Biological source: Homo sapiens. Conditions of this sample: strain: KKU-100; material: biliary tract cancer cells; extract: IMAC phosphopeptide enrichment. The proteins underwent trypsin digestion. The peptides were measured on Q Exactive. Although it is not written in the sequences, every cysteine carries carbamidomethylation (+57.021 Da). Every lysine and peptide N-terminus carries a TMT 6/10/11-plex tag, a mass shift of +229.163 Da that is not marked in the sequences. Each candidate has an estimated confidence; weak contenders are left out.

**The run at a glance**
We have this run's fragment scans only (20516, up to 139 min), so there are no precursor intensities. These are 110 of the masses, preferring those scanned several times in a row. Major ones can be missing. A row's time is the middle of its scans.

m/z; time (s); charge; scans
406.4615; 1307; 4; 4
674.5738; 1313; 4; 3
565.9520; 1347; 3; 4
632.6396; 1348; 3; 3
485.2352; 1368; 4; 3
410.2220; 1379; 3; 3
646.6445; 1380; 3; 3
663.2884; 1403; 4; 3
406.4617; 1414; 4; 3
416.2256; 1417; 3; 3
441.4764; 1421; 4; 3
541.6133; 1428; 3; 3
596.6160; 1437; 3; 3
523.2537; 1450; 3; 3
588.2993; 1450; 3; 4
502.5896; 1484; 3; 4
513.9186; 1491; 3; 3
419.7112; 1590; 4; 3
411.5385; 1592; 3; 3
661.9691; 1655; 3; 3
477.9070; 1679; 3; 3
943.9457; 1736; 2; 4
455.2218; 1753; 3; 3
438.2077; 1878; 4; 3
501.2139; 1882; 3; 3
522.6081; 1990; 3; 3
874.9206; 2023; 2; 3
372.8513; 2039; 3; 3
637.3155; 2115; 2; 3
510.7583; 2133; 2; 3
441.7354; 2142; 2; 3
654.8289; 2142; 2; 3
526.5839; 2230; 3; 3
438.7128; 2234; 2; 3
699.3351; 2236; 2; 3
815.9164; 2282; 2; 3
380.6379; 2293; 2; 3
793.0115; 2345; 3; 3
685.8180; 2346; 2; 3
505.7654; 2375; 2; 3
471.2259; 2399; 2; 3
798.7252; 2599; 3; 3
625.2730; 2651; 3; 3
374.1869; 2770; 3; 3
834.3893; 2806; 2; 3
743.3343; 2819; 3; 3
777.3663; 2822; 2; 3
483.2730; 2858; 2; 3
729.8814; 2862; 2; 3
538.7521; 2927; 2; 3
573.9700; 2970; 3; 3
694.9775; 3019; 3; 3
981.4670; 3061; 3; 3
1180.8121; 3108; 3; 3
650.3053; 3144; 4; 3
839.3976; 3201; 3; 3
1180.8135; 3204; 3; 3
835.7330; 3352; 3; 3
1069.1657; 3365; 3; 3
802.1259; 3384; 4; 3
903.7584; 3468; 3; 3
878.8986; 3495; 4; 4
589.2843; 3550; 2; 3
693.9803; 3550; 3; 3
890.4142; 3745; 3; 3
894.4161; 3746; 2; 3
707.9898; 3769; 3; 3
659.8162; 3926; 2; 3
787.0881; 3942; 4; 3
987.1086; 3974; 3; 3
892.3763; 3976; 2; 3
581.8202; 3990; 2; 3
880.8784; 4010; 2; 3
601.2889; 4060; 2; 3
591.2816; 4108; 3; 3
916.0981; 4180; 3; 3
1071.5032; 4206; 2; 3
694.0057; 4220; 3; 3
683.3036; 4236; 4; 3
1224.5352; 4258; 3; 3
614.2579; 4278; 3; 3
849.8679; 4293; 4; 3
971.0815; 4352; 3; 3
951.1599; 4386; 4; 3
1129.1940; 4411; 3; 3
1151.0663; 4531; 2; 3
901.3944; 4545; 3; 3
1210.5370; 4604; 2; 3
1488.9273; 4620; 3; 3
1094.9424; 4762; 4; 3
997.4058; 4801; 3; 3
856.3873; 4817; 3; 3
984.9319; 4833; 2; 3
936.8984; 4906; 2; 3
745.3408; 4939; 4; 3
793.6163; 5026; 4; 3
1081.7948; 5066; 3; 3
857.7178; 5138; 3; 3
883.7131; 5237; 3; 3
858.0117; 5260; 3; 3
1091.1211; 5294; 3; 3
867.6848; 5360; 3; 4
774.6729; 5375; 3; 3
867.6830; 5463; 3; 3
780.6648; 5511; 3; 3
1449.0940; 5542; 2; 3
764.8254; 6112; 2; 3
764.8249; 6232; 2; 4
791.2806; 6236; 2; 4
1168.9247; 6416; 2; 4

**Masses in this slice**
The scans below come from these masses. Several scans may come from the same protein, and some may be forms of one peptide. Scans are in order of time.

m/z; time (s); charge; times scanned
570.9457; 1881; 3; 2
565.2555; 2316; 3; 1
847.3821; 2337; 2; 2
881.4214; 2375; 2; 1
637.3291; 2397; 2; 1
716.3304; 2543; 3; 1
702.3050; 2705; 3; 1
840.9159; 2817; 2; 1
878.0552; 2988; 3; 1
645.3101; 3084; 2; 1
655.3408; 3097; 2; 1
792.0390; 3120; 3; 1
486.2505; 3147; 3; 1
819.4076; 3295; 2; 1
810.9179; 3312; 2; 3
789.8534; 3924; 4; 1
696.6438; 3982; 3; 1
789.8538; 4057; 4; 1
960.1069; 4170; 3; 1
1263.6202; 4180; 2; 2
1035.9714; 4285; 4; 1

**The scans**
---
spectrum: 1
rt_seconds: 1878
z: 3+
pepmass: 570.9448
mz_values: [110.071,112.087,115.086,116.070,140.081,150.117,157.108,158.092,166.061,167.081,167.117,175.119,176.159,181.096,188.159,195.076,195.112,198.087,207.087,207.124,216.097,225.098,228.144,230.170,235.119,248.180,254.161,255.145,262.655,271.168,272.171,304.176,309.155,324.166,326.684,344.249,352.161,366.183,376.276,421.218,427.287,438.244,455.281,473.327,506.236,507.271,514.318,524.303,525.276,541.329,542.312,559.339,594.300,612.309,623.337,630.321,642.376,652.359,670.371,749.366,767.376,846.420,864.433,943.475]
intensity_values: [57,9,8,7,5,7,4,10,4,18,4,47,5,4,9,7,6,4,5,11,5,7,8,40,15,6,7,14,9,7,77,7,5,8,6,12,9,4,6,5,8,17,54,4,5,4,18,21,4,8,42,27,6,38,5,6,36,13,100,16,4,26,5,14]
Best match: PQSQPPHSSPS(ph)PR
Confidence: highly likely
Alternative assignments: PQSQPPHSS(ph)PSPR [less likely]
Same sequence; the site is what is uncertain.
Explained peaks for the first candidate: 670.37 [b4]; 272.17 [y2]; 110.07 [immonium H]; 455.28 [b2]; 175.12 [y1]; 542.31 [b3]; 230.17 [whole tag]; 612.31 [y6-98]; 642.38 [a4]; 846.42 [y8-98]; 524.30 [b3-18]; 514.32 [a3]; 438.24 [y4-98]; 749.37 [y7-98]; 235.12 [PH internal]; 943.48 [y9-98]; 255.15 [y2-17]; 652.36 [b4-18]; 207.12 [PH-28 internal]; 158.09 [y1-17]; 112.09 [immonium R-17]; 427.29 [a2]; 225.10 [HS internal]; 254.16 [y2-18]; 195.11 [PP internal]; 207.09 [HS-18 internal]; 216.10 [QS internal]; 506.24 [PPHSS internal]; 157.11 [y1-18]; 167.12 [PP-28 internal]; 198.09 [QS-18 internal]; 525.28 [y5-98]

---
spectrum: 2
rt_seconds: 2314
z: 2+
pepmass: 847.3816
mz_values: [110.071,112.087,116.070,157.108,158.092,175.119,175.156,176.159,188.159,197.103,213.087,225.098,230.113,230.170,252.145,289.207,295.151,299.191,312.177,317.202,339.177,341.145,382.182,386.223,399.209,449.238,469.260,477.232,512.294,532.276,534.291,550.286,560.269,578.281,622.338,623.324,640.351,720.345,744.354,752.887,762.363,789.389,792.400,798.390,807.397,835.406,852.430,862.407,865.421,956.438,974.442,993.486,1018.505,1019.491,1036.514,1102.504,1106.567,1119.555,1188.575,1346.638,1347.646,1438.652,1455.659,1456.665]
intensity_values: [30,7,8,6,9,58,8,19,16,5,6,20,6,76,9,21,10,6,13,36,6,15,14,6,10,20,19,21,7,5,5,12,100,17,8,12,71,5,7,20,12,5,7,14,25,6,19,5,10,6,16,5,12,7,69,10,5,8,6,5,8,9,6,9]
Best match: SCT(ph)PSPDQISHR
Confidence: almost certain
Explained peaks: 560.27 [b3-98]; 230.17 [whole tag]; 640.35 [y5]; 1036.51 [y9]; 175.12 [y1]; 317.20 [b1]; 110.07 [immonium H]; 477.23 [b2]; 289.21 [a1]; 449.24 [a2]; 225.10 [SH internal]; 852.43 [y7]; 341.15 [PDQ internal]; 798.39 [parent-98^2]; 382.18 [y3-17]; 312.18 [y2]; 623.32 [y5-17]; 1018.51 [y9-18]; 295.15 [y2-17]; 399.21 [y3]; 158.09 [y1-17]; 622.34 [y5-18]; 1119.56 [y10-98]; 512.29 [y4]; 112.09 [immonium R-17]; 1019.49 [y9-17]; 744.35 [b5-98]; 213.09 [PD internal]; 956.44 [b7-98]; 835.41 [y7-17]; 157.11 [y1-18]; 197.10 [SH-28 internal]

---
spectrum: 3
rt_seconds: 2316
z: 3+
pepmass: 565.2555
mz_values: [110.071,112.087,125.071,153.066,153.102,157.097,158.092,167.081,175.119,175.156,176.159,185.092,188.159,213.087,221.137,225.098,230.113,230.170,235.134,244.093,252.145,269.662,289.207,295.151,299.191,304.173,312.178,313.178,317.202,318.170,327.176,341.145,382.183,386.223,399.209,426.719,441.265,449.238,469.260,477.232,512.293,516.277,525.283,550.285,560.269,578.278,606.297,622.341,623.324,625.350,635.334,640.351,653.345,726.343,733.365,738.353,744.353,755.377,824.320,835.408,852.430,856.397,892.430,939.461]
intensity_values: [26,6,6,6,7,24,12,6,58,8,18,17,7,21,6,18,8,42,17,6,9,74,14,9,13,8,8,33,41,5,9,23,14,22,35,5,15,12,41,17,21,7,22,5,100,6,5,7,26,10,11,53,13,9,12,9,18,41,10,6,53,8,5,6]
Same neutral mass as scan 2, in a different charge state and at about the same time. Shared peaks include that scan's b1, b2, y1, y2, y3, y4, y5 and y7.
Best match: SCT(ph)PSPDQISHR
Confidence: almost certain
Explained peaks: 560.27 [b3-98]; 175.12 [y1]; 852.43 [y7]; 640.35 [y5]; 230.17 [whole tag]; 755.38 [y6]; 317.20 [b1]; 399.21 [y3]; 110.07 [immonium H]; 623.32 [y5-17]; 157.10 [PS-28 internal]; 341.15 [PDQ internal]; 213.09 [PD internal]; 512.29 [y4]; 225.10 [SH internal]; 744.35 [b5-98]; 185.09 [PS internal]; 477.23 [b2]; 382.18 [y3-17]; 289.21 [a1]; 449.24 [a2]; 158.09 [y1-17]; 824.32 [b5-18]; 295.15 [y2-17]; 738.35 [y6-17]; 312.18 [y2]; 622.34 [y5-18]; 167.08 [PS-18 internal]; 244.09 [DQ internal]; 939.46 [y8]; 112.09 [immonium R-17]; 835.41 [y7-17]; 426.72 [y7^2]

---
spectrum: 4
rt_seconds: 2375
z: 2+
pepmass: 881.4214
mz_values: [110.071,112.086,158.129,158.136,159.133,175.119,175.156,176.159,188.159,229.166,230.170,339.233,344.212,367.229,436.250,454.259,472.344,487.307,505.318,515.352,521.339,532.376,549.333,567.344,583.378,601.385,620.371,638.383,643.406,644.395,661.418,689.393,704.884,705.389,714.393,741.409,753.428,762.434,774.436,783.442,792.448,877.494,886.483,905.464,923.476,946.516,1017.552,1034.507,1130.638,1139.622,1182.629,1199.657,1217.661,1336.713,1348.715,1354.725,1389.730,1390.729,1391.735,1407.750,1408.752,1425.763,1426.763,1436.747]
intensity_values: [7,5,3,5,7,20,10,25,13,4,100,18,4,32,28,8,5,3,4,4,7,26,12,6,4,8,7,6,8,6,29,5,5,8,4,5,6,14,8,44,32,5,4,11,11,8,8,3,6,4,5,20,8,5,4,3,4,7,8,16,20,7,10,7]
Best match: HS(ph)LAS(ph)TDEKR
Confidence: highly likely
Explained peaks: 230.17 [whole tag]; 367.23 [b1]; 661.42 [y3]; 436.25 [b2-98]; 532.38 [y2]; 175.12 [y1]; 339.23 [a1]; 549.33 [b3-98]; 643.41 [y3-18]; 946.52 [y6-98]; 1017.55 [y7-98]; 110.07 [immonium H]; 620.37 [b4-98]; 644.40 [y3-17]; 1130.64 [y8-98]; 877.49 [y5]; 112.09 [immonium R-17]; 515.35 [y2-17]

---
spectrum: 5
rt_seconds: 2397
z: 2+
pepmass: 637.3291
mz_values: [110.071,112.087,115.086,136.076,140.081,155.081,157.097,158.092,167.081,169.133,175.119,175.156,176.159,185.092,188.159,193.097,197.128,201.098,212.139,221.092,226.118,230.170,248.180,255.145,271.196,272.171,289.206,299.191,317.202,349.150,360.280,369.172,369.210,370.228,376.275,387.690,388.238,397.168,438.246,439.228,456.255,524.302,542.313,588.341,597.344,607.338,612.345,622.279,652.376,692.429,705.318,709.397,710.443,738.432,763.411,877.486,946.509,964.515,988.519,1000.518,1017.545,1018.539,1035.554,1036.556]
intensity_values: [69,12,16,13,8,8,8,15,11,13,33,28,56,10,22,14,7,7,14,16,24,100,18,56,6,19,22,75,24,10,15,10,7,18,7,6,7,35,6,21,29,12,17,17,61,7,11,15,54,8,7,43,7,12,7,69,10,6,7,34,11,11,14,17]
Best match: S(ph)PQPVPSPR
Confidence: almost certain
Explained peaks: 230.17 [whole tag]; 877.49 [y8]; 255.15 [y2-17]; 652.38 [y6]; 397.17 [b1]; 175.12 [y1]; 456.26 [y4]; 439.23 [y4-17]; 272.17 [y2]; 588.34 [parent-98^2]; 158.09 [y1-17]; 622.28 [b3]; 524.30 [b3-98]; 112.09 [immonium R-17]; 369.17 [a1]; 763.41 [y7-17]; 438.25 [y4-18]

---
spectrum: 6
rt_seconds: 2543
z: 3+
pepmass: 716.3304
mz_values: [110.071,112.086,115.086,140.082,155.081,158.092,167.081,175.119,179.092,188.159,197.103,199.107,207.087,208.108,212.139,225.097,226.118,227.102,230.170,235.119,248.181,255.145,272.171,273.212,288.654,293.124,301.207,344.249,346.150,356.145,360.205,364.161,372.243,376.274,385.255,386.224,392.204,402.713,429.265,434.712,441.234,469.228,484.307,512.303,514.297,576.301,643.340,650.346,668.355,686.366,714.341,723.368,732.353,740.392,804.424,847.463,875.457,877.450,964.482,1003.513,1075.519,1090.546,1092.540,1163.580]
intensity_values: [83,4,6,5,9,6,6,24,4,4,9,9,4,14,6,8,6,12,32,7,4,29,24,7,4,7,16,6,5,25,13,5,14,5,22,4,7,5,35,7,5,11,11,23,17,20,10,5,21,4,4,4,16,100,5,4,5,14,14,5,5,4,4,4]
Best match: AAGM(ox)SS(ph)PGAQSHPEELPR
Confidence: more likely than not
Alternative assignments: AAGM(ox)S(ph)SPGAQSHPEELPR [less likely]
Same sequence; the site is what is uncertain.
Explained peaks for the first candidate: 740.39 [y6]; 110.07 [immonium H]; 429.27 [b3]; 230.17 [whole tag]; 255.15 [y2-17]; 356.15 [PEE internal]; 175.12 [y1]; 272.17 [y2]; 512.30 [b4-64]; 385.26 [y3]; 576.30 [b4]; 514.30 [y4]; 301.21 [b1]; 732.35 [b6-98]; 877.45 [y7]; 372.24 [b2]; 964.48 [y8]; 227.10 [PE internal]; 469.23 [PEEL internal]; 643.34 [y5]; 197.10 [SH-28 internal]; 155.08 [PG internal]; 199.11 [PE-28 internal]; 225.10 [SH internal]; 235.12 [HP internal]; 273.21 [a1]; 158.09 [y1-17]; 344.25 [a2]; 226.12 [PGA internal]; 364.16 [HPE internal]; 1075.52 [y9-17]; 346.15 [HPE-18 internal]; 1092.54 [y9]; 112.09 [immonium R-17]; 723.37 [y6-17]; 207.09 [SH-18 internal]; 1163.58 [y10]

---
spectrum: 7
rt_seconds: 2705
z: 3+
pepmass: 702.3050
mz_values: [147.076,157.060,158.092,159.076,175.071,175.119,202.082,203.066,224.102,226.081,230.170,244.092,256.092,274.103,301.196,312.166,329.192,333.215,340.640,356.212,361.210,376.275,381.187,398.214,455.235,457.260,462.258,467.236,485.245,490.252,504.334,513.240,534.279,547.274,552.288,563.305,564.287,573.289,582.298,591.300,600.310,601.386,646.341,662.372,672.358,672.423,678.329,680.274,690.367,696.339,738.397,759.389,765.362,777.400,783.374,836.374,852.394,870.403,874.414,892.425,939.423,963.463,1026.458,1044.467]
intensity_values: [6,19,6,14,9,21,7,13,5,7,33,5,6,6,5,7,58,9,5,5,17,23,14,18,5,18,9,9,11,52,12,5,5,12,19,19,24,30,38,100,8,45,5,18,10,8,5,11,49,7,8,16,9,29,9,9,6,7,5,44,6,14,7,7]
Best match: METVSNASSSSNPSS(ph)PGR as its M+1 isotope
Confidence: highly likely
Explained peaks: 591.30 [b3]; 329.19 [y3]; 490.25 [b2]; 690.37 [b4]; 582.30 [y6-98]; 230.17 [whole tag]; 573.29 [b3-18]; 777.40 [b5]; 175.12 [y1]; 563.31 [a3]; 157.06 [SS-18 internal]; 662.37 [a4]; 398.21 [y4-98]; 361.21 [b1]; 759.39 [b5-18]; 159.08 [AS internal]; 485.25 [y5-98]; 680.27 [y6]; 672.36 [b4-18]; 462.26 [a2]; 333.22 [a1]; 783.37 [y8-98]; 175.07 [SS internal]; 1044.47 [y11-98]; 696.34 [y7-98]; 312.17 [y3-17]; 870.40 [y9-98]; 202.08 [SN internal]; 147.08 [SS-28 internal]; 158.09 [y1-17]; 340.64 [y6^2]; 874.41 [b6-17]

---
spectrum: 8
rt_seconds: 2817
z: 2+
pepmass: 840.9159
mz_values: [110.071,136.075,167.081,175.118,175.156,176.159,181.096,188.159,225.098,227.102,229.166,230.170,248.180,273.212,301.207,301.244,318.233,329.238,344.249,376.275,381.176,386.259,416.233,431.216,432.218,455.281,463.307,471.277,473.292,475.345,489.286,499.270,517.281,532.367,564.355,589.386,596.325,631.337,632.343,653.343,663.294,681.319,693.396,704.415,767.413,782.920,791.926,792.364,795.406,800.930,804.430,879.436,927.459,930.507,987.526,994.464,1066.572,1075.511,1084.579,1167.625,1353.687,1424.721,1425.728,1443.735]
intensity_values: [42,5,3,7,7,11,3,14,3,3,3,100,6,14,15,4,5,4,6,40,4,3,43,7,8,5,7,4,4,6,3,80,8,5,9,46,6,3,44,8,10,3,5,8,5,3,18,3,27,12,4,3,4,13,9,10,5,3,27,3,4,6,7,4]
Best match: ADT(ph)PGPEDGGVK
Confidence: almost certain
Explained peaks: 230.17 [whole tag]; 499.27 [b3-98]; 589.39 [y4]; 416.23 [b2]; 376.28 [y1]; 1084.58 [y9]; 791.93 [parent-98^2]; 301.21 [b1]; 273.21 [a1]; 930.51 [y7]; 994.46 [b8-98]; 987.53 [y8]; 704.42 [y5]; 653.34 [b5-98]; 475.35 [y2]; 596.33 [b4-98]; 532.37 [y3]; 1066.57 [y9-18]; 381.18 [PGPE internal]; 879.44 [b7-98]; 1167.63 [y10-98]; 227.10 [PE internal]

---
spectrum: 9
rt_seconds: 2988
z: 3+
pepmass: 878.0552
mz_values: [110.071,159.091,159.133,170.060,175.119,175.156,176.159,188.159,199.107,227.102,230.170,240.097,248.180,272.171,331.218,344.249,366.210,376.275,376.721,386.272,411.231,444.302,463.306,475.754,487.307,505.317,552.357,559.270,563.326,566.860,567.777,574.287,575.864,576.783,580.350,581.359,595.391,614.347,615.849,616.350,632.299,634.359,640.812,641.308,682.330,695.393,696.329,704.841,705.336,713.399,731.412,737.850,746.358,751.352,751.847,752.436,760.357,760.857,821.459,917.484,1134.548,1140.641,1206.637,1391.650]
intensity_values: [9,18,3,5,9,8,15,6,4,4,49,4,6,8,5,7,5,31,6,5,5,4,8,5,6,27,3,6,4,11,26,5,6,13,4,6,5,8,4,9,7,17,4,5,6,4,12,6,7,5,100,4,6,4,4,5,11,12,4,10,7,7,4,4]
Best match: RGHTAS(ph)ES(ph)DEQQWPEEK
Confidence: almost certain
Explained peaks: 731.41 [y4]; 230.17 [whole tag]; 376.28 [y1]; 505.32 [y2]; 159.09 [immonium W]; 634.36 [y3]; 917.48 [y5]; 616.35 [y3-18]; 110.07 [immonium H]; 376.72 [b5^2]; 487.31 [y2-18]; 366.21 [y4^2]; 386.27 [b1]; 475.75 [b7-98^2]; 411.23 [b6-98^2]; 713.40 [y4-18]; 752.44 [b5]; 227.10 [PE internal]; 199.11 [PE-28 internal]; 563.33 [b3-17]; 821.46 [b6-98]; 580.35 [b3]; 552.36 [a3]

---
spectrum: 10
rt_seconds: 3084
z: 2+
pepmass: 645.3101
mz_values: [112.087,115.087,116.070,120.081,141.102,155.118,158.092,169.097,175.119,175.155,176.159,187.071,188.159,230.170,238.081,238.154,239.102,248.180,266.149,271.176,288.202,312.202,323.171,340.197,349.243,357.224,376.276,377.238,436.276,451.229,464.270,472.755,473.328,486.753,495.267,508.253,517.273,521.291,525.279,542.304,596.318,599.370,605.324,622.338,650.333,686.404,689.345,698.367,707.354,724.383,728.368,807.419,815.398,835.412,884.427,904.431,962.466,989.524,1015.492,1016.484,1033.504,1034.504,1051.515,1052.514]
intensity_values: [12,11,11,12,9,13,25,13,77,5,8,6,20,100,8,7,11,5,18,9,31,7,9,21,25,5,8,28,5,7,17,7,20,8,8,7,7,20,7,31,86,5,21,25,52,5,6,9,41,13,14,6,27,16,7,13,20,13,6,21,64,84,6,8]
Best match: FSGEGQS(ph)LR
Confidence: almost certain
Explained peaks: 230.17 [whole tag]; 596.32 [parent-98^2]; 175.12 [y1]; 650.33 [b4]; 707.35 [b5]; 542.30 [y5-98]; 288.20 [y2]; 377.24 [b1]; 815.40 [y8-98]; 622.34 [a4]; 349.24 [a1]; 158.09 [y1-17]; 521.29 [b3]; 464.27 [b2]; 835.41 [b6]; 728.37 [y7-98]; 904.43 [b7-98]; 112.09 [immonium R-17]; 120.08 [immonium F]; 271.18 [y2-17]; 689.35 [b5-18]; 187.07 [GE internal]; 807.42 [a6]; 357.22 [y3-98]; 436.28 [a2]

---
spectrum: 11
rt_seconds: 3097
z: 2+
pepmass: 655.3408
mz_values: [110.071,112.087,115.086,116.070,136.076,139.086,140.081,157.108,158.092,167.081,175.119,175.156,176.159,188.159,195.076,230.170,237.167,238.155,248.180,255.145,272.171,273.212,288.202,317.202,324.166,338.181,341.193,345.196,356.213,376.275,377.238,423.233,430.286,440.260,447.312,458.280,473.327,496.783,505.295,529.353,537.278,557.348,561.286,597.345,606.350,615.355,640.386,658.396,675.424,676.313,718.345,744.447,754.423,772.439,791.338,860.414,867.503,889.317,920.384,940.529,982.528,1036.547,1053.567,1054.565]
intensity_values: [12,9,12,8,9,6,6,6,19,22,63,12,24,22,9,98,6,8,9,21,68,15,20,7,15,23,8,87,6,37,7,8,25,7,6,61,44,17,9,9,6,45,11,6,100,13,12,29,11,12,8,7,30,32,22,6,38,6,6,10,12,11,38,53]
Best match: DIVTNVS(ph)PR
Confidence: almost certain
Explained peaks: 606.35 [parent-98^2]; 230.17 [whole tag]; 345.20 [b1]; 272.17 [y2]; 175.12 [y1]; 458.28 [b2]; 557.35 [b3]; 867.50 [y8-98]; 772.44 [b5]; 754.42 [b5-18]; 658.40 [b4]; 430.29 [a2]; 255.15 [y2-17]; 158.09 [y1-17]; 640.39 [b4-18]; 940.53 [b7-98]; 112.09 [immonium R-17]; 529.35 [a3]; 341.19 [y3-98]; 440.26 [y4-98]; 744.45 [a5]; 317.20 [a1]; 157.11 [y1-18]

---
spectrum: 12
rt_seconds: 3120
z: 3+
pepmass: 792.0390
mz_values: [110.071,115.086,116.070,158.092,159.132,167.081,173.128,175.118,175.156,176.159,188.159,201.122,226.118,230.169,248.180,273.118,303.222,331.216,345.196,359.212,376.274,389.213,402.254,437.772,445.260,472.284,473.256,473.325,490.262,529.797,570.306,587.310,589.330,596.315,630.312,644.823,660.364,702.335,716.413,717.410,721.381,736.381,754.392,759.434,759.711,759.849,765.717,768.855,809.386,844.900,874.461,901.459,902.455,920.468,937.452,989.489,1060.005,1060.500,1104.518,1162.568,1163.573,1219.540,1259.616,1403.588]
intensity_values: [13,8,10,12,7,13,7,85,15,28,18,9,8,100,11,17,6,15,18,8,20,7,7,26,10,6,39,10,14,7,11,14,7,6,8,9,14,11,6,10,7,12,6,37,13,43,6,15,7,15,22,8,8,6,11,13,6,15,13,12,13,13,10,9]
Best match: DQPPSPS(ph)PPPQSEALSSTSR
Confidence: highly likely
Alternative assignments: DQPPS(ph)PSPPPQSEALSSTSR [less likely]
Same sequence; the site is what is uncertain.
Explained peaks for the first candidate: 230.17 [whole tag]; 175.12 [y1]; 473.26 [b2]; 345.20 [b1]; 1163.57 [y11 M+1]; 1162.57 [y11]; 736.38 [b5-18]; 158.09 [y1-17]; 937.45 [y9]; 570.31 [b3]; 1259.62 [y12]; 445.26 [a2]; 630.31 [y12^2]; 721.38 [y7]; 920.47 [b7-98]; 754.39 [b5]

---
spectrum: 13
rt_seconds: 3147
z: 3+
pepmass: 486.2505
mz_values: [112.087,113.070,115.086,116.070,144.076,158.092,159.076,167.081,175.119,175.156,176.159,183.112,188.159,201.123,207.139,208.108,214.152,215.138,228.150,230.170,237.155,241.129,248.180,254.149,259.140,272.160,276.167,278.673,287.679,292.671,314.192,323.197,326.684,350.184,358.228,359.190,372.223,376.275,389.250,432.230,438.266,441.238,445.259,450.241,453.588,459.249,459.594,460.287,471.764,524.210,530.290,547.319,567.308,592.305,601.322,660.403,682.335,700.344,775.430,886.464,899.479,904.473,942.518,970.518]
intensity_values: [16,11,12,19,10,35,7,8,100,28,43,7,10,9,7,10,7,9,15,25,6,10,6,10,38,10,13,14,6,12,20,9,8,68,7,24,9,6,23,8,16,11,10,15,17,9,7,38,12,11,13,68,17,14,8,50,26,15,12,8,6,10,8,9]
Best match: S(ph)REDLSALTR
Confidence: almost certain
Explained peaks: 175.12 [y1]; 547.32 [y5]; 350.18 [b4-98^2]; 660.40 [y6]; 259.14 [y2-17]; 460.29 [y4]; 158.09 [y1-17]; 230.17 [whole tag]; 389.25 [y3]; 453.59 [parent-98^3]; 112.09 [immonium R-17]; 450.24 [b6-98^2]; 228.15 [b2-98^2]; 276.17 [y2]; 530.29 [y5-17]; 775.43 [y7]; 292.67 [b3-98^2]; 254.15 [LSA-18 internal]; 272.16 [LSA internal]; 904.47 [y8]; 372.22 [y3-17]; 215.14 [LT internal]; 970.52 [b7-98]; 201.12 [LS internal]; 886.46 [y8-18]; 159.08 [SA internal]; 183.11 [LS-18 internal]; 899.48 [b6-98]

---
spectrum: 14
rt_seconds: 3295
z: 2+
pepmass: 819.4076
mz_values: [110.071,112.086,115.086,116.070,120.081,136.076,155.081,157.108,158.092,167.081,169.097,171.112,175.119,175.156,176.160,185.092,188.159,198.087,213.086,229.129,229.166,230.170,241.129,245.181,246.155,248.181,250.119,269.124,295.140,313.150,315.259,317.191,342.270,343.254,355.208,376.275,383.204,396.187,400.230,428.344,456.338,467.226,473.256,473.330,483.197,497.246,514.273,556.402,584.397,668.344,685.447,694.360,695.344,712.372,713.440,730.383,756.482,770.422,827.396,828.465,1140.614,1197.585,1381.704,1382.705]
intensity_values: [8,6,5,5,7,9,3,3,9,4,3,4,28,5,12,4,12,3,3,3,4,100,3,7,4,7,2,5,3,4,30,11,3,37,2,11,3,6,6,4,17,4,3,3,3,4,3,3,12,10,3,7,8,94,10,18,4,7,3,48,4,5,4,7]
Best match: ILQEDPTNT(ph)AAR
Confidence: almost certain
Explained peaks: 230.17 [whole tag]; 712.37 [y7-98]; 828.47 [b5]; 343.25 [b1]; 315.26 [a1]; 175.12 [y1]; 456.34 [b2]; 584.40 [b3]; 317.19 [y3]; 713.44 [b4]; 158.09 [y1-17]; 770.42 [parent-98^2]; 400.23 [y4-98]; 112.09 [immonium R-17]; 1197.59 [y11-98]; 313.15 [PTN internal]; 428.34 [a2]; 185.09 [DP-28 internal]; 1140.61 [b8]; 246.16 [y2]; 556.40 [a3]; 229.13 [y2-17]; 514.27 [y5-98]; 685.45 [a4]; 827.40 [y8-98]; 295.14 [PTN-18 internal]; 157.11 [y1-18]; 213.09 [DP internal]

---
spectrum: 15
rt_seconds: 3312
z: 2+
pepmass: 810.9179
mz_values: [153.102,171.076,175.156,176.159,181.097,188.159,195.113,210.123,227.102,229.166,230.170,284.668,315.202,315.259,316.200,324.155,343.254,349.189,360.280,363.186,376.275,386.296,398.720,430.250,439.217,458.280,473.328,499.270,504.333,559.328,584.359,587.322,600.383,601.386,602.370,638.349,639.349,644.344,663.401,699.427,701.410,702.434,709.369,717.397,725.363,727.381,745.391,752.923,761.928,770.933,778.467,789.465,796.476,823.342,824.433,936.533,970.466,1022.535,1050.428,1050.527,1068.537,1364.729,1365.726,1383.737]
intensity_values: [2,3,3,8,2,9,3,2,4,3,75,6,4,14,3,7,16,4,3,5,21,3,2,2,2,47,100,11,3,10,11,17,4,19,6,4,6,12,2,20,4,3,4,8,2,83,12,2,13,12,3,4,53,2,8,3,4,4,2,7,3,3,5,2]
Best match: LDEGT(ph)PPEPK
Confidence: almost certain
Explained peaks: 473.33 [y2]; 727.38 [b5-98]; 230.17 [whole tag]; 796.48 [y5]; 458.28 [b2]; 376.28 [y1]; 699.43 [y4]; 587.32 [b3]; 343.25 [b1]; 315.26 [a1]; 761.93 [parent-98^2]; 644.34 [b4]; 584.36 [y3-18]; 559.33 [a3]; 824.43 [b6-98]; 324.16 [PPE internal]; 1050.53 [b8-98]; 602.37 [y3]; 227.10 [PE internal]; 195.11 [PP internal]; 936.53 [y7-98]; 778.47 [y5-18]

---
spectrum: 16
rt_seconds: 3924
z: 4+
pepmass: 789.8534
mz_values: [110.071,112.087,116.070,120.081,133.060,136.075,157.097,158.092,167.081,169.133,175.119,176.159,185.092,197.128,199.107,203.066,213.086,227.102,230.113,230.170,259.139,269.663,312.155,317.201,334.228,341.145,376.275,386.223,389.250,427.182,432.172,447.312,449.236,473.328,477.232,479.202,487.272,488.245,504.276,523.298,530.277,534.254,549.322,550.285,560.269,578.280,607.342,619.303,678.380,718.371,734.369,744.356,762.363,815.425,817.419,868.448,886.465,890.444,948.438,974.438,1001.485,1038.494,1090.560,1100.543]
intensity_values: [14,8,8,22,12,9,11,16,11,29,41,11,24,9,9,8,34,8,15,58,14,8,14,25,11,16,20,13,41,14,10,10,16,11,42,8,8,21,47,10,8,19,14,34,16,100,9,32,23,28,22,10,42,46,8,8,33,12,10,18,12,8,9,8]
Relative to scan 2, this peptide measures about 1462.64 Da heavier. The peaks in common include that scan's b1, b2 and y1.
Best match: SCTPSPDQIS(ph)HRAS(ph)LEDAPVDDLTR
Confidence: highly likely
Explained peaks: 578.28 [b3]; 230.17 [whole tag]; 504.28 [y4]; 815.43 [y7]; 477.23 [b2]; 762.36 [b5]; 175.12 [y1]; 389.25 [y3]; 550.29 [a3]; 213.09 [PD internal]; 886.47 [y8]; 619.30 [y5]; 169.13 [PV-28 internal]; 718.37 [y6]; 317.20 [b1]; 185.09 [PS internal]; 734.37 [a5]; 974.44 [b7]; 449.24 [a2]; 560.27 [b3-18]; 158.09 [y1-17]; 341.15 [PDQ internal]; 427.18 [PVDD internal]; 110.07 [immonium H]; 259.14 [y2-17]; 312.16 [PVD internal]; 1001.49 [y9]; 157.10 [PS-28 internal]; 167.08 [PS-18 internal]; 744.36 [b5-18]; 197.13 [PV internal]; 199.11 [TP internal]; 112.09 [immonium R-17]; 868.45 [y8-18]

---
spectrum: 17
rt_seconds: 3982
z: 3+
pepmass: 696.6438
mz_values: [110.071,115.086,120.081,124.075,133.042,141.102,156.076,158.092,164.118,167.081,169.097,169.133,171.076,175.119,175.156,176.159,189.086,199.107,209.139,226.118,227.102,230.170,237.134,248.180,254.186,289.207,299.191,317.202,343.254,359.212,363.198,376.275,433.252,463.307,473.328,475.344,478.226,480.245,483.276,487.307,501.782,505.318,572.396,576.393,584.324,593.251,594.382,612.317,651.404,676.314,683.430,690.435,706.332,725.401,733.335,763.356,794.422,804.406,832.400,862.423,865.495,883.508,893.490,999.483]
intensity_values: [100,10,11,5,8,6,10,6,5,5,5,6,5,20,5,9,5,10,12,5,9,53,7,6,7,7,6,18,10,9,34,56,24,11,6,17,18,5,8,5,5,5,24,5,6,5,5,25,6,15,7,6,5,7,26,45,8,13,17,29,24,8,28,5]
Best match: SPS(ph)EIS(ph)VHVGIDDTSR
Confidence: highly likely
Explained peaks: 110.07 [immonium H]; 230.17 [whole tag]; 763.36 [y7]; 363.20 [y3]; 862.42 [y8]; 612.32 [b4-98]; 175.12 [y1]; 317.20 [b1]; 478.23 [y4]; 483.28 [b3-98]; 289.21 [a1]; 725.40 [b5-98]; 158.09 [y1-17]; 593.25 [y5]; 999.48 [y9]; 706.33 [y6]

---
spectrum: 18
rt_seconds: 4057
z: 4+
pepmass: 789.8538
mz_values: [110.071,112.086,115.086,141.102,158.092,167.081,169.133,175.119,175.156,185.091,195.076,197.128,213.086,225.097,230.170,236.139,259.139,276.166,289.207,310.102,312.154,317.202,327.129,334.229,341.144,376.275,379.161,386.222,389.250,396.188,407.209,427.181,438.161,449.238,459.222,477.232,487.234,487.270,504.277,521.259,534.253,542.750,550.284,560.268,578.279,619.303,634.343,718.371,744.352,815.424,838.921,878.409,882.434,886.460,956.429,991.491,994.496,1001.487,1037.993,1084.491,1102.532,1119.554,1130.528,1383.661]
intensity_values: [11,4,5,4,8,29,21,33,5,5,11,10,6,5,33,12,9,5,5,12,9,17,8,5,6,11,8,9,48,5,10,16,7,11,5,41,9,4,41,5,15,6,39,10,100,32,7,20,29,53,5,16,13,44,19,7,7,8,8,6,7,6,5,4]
The same precursor as scan 16, but 2 min later. A modification may sit on another residue here, which would move the fragments between the two sites. Recurring here: scan 16's y1, y3, y4, y5, y6, y7, y8 and y9.
Best match: SCTPS(ph)PDQISHRAS(ph)LEDAPVDDLTR
Confidence: highly likely
Alternative assignments: SCTPS(ph)PDQIS(ph)HRASLEDAPVDDLTR [less likely]
Same sequence; the site is what is uncertain.
Explained peaks for the first candidate: 578.28 [b3]; 815.42 [y7]; 389.25 [y3]; 886.46 [y8]; 504.28 [y4]; 477.23 [b2]; 550.28 [a3]; 230.17 [whole tag]; 175.12 [y1]; 619.30 [y5]; 744.35 [b5-98]; 169.13 [PV-28 internal]; 718.37 [y6]; 956.43 [b7-98]; 317.20 [b1]; 427.18 [PVDD internal]; 882.43 [y16-98^2]; 110.07 [immonium H]; 449.24 [a2]; 560.27 [b3-18]; 197.13 [PV internal]; 312.15 [PVD internal]; 259.14 [y2-17]; 1001.49 [y9]; 158.09 [y1-17]; 1084.49 [b8-98]; 213.09 [PD internal]; 341.14 [PDQ internal]; 276.17 [y2]; 838.92 [y15-98^2]; 185.09 [PD-28 internal]; 459.22 [b2-18]; 225.10 [SH internal]; 1130.53 [y10]; 289.21 [a1]; 112.09 [immonium R-17]; 1383.66 [y13-98]

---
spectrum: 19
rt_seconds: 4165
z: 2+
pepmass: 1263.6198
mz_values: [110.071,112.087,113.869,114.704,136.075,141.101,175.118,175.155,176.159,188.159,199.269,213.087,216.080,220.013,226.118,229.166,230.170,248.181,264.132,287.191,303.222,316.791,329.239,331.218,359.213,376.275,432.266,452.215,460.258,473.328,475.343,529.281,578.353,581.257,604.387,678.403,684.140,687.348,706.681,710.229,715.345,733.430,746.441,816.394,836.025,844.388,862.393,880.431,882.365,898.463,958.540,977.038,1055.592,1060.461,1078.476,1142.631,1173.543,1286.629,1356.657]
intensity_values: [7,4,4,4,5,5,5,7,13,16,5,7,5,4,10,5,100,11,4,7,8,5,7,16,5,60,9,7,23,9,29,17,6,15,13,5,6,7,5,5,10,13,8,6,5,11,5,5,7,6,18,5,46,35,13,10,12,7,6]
Best match: TES(ph)GEETDLISPPQEEVK
Confidence: highly likely
Alternative assignments: TESGEET(ph)DLISPPQEEVK [less likely]
Same sequence; the site is what is uncertain.
Explained peaks for the first candidate: 230.17 [whole tag]; 376.28 [y1]; 1055.59 [y7]; 1060.46 [b8-98]; 475.34 [y2]; 460.26 [b2]; 958.54 [y6]; 529.28 [b3-98]; 331.22 [b1]; 581.26 [PPQEE internal]; 604.39 [y3]; 733.43 [y4]; 1173.54 [b9-98]; 844.39 [b6-98]; 226.12 [PQ internal]; 715.35 [b5-98]; 1142.63 [y8]; 432.27 [a2]; 303.22 [a1]; 452.22 [PPQE internal]; 1286.63 [b10-98]

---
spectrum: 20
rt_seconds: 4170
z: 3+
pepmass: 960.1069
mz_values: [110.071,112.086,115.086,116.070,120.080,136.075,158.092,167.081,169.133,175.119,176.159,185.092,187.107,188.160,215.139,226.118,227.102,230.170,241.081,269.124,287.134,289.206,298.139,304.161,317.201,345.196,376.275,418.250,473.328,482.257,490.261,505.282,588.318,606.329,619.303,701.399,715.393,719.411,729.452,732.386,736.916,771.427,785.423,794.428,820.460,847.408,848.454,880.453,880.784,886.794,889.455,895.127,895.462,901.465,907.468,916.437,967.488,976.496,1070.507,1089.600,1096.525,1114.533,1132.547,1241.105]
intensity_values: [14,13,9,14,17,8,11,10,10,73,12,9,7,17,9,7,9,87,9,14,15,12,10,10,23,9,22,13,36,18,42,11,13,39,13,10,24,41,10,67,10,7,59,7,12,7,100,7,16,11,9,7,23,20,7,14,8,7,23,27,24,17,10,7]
Best match: DHFGLEGDEESTM(ox)LEDSVS(ph)PK as its M+2 isotope
Confidence: less likely
Explained peaks: 230.17 [whole tag]; 473.33 [y2]; 317.20 [a1]; 1070.51 [y7]; 376.28 [y1]; 482.26 [b2]; 120.08 [immonium F]; 110.07 [immonium H]; 345.20 [b1]; 967.49 [b7-18]

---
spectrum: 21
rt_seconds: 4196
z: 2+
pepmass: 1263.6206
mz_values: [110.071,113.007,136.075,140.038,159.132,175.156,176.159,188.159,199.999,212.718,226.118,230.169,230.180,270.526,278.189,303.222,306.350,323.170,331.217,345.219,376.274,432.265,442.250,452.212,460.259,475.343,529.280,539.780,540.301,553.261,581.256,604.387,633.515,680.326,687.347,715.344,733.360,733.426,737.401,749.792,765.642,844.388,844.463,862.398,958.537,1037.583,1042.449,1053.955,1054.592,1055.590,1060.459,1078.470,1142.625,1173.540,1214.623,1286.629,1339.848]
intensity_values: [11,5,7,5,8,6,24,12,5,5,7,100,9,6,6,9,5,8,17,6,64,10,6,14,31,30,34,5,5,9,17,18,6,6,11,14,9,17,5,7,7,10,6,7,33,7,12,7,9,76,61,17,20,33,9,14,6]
Same precursor as scan 19. A modification may sit on another residue here, which would move the fragments between the two sites. The peaks in common include that scan's b2, y1, y2, y3, y4, y6, y7 and y8.
Best match: TESGEET(ph)DLISPPQEEVK
Confidence: about even
Alternative assignments: TES(ph)GEETDLISPPQEEVK [about even]
Same sequence; the site is what is uncertain.
Explained peaks for the first candidate: 230.17 [whole tag]; 1055.59 [y7]; 376.27 [y1]; 1060.46 [b8-98]; 529.28 [b3-18]; 958.54 [y6]; 1173.54 [b9-98]; 460.26 [b2]; 475.34 [y2]; 1142.63 [y8]; 604.39 [y3]; 331.22 [b1]; 581.26 [PPQEE internal]; 733.43 [y4]; 452.21 [PPQE internal]; 715.34 [b5-18]; 1286.63 [b10-98]; 432.27 [a2]; 844.39 [b6-18]; 303.22 [a1]; 1214.62 [parent-98^2]; 733.36 [b5]; 323.17 [PPQ internal]; 226.12 [PQ internal]; 1037.58 [y7-18]; 862.40 [b6]; 680.33 [PPQEEV internal]; 442.25 [b2-18]; 844.46 [y5-17]

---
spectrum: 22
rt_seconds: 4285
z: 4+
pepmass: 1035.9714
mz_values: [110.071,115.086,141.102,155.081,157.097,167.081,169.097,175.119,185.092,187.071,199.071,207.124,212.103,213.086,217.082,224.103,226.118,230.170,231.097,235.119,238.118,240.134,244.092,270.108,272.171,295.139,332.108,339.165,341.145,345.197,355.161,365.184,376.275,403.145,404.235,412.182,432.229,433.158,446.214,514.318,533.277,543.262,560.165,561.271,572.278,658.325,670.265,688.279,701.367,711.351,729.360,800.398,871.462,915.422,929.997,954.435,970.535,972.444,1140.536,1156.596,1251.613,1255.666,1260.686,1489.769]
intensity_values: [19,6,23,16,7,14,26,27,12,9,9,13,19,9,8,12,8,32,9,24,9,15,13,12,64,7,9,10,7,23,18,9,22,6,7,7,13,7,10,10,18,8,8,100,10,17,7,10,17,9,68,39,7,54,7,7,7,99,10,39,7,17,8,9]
Best match: DSEPAADGPAASEDPSATESDLPNPHVGEVSVLSSGS(ph)PR
Confidence: more likely than not
Alternative assignments: DSEPAADGPAASEDPSATESDLPNPHVGEVSVLS(ph)SGSPR [less likely]; DSEPAADGPAASEDPSATESDLPNPHVGEVSVLSS(ph)GSPR [less likely]
Same sequence; the site is what is uncertain.
Explained peaks for the first candidate: 561.27 [b3]; 972.44 [b8]; 729.36 [b5]; 272.17 [y2]; 915.42 [b7]; 800.40 [b6]; 1156.60 [y12-98]; 230.17 [whole tag]; 175.12 [y1]; 169.10 [PA internal]; 235.12 [PH internal]; 345.20 [b1]; 141.10 [PA-28 internal]; 212.10 [PN internal]; 110.07 [immonium H]; 533.28 [a3]; 355.16 [PAAD internal]; 1255.67 [y13-98]; 701.37 [a5]; 658.33 [b4]; 155.08 [GP internal]; 240.13 [PAA internal]; 167.08 [PS-18 internal]; 207.12 [PH-28 internal]; 244.09 [ADG internal]; 432.23 [b2]; 270.11 [DGP internal]; 185.09 [PS internal]; 572.28 [y6-98]; 446.21 [PNPH internal]; 1140.54 [b10]; 231.10 [TE internal]; 187.07 [AD internal]; 213.09 [DP internal]; 711.35 [b5-18]; 1489.77 [y15-98]; 199.07 [SE-18 internal]; 332.11 [SED internal]; 226.12 [GPA internal]; 217.08 [SE internal]; 543.26 [b3-18]; 157.10 [VG internal]; 412.18 [PAADG internal]; 970.54 [y10-98]; 404.24 [a2]; 954.44 [b8-18]; 341.15 [ADGP internal]; 433.16 [TESD internal]; 871.46 [y9-98]; 403.15 [ASED internal]

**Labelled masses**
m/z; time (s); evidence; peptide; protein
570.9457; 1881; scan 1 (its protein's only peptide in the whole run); PQSQPPHSSPS(ph)PR (site uncertain); EP300 (or a close relative) (rests on one peptide)
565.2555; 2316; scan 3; SCT(ph)PSPDQISHR; ZC3HAV1
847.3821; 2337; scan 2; SCT(ph)PSPDQISHR; ZC3HAV1
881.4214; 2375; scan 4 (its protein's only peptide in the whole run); HS(ph)LAS(ph)TDEKR; LRP1 (rests on one peptide)
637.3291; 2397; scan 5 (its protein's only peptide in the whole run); S(ph)PQPVPSPR; EP300 (rests on one peptide)
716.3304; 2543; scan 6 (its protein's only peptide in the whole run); AAGM(ox)SS(ph)PGAQSHPEELPR (site uncertain); MYO9B (rests on one peptide)
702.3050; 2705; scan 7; METVSNASSSSNPSS(ph)PGR as its M+1 isotope; PDS5B
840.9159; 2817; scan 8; ADT(ph)PGPEDGGVK; KMT2D
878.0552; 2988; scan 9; RGHTAS(ph)ES(ph)DEQQWPEEK; PDS5B
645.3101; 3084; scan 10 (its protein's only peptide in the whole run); FSGEGQS(ph)LR; UFD1 (rests on one peptide)
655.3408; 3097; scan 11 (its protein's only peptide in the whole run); DIVTNVS(ph)PR; DPYD (rests on one peptide)
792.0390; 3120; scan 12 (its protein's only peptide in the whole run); DQPPSPS(ph)PPPQSEALSSTSR (site uncertain); MON1B (rests on one peptide)
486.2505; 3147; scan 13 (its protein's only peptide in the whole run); S(ph)REDLSALTR; TJP3 (rests on one peptide)
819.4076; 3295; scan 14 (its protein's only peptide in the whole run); ILQEDPTNT(ph)AAR; EMC2 (rests on one peptide)
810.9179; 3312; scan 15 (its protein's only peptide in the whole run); LDEGT(ph)PPEPK; TLN2 (rests on one peptide)
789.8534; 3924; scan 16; SCTPSPDQIS(ph)HRAS(ph)LEDAPVDDLTR; ZC3HAV1
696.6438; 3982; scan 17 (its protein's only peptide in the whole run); SPS(ph)EIS(ph)VHVGIDDTSR; ATP7A (rests on one peptide)
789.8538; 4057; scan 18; SCTPS(ph)PDQISHRAS(ph)LEDAPVDDLTR (site uncertain); ZC3HAV1
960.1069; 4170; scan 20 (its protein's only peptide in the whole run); DHFGLEGDEESTM(ox)LEDSVS(ph)PK as its M+2 isotope (only a guess); TLN1, if the peptide is right (rests on one peptide)
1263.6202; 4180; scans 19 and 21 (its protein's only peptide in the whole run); TES(ph)GEETDLISPPQEEVK (site uncertain); TGOLN2 (rests on one peptide)
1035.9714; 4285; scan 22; DSEPAADGPAASEDPSATESDLPNPHVGEVSVLSSGS(ph)PR (site uncertain); KMT2D

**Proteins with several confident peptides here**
- Scans 1 and 5: 2 peptides of Histone acetyltransferase p300 (EP300, Q09472). These scans cover residues 2309-2330 of its 2414 residues. 1 of the peptides could also come from a close relative.
- Scans 2, 3, 16 and 18: 2 peptides of Zinc finger CCCH-type antiviral protein 1 (ZC3HAV1, Q7Z2W4). These scans cover residues 271-295 of its 902 residues.
- Scans 7 and 9: 2 peptides of Sister chromatid cohesion protein PDS5 homolog B (PDS5B, Q9NTI5). These scans cover residues 1152-1169 and 1252-1268 of its 1447 residues.
- Scans 8 and 22: 2 peptides of Histone-lysine N-methyltransferase 2D (KMT2D, O14686). These scans cover residues 12-50 and 1841-1852 of its 5537 residues.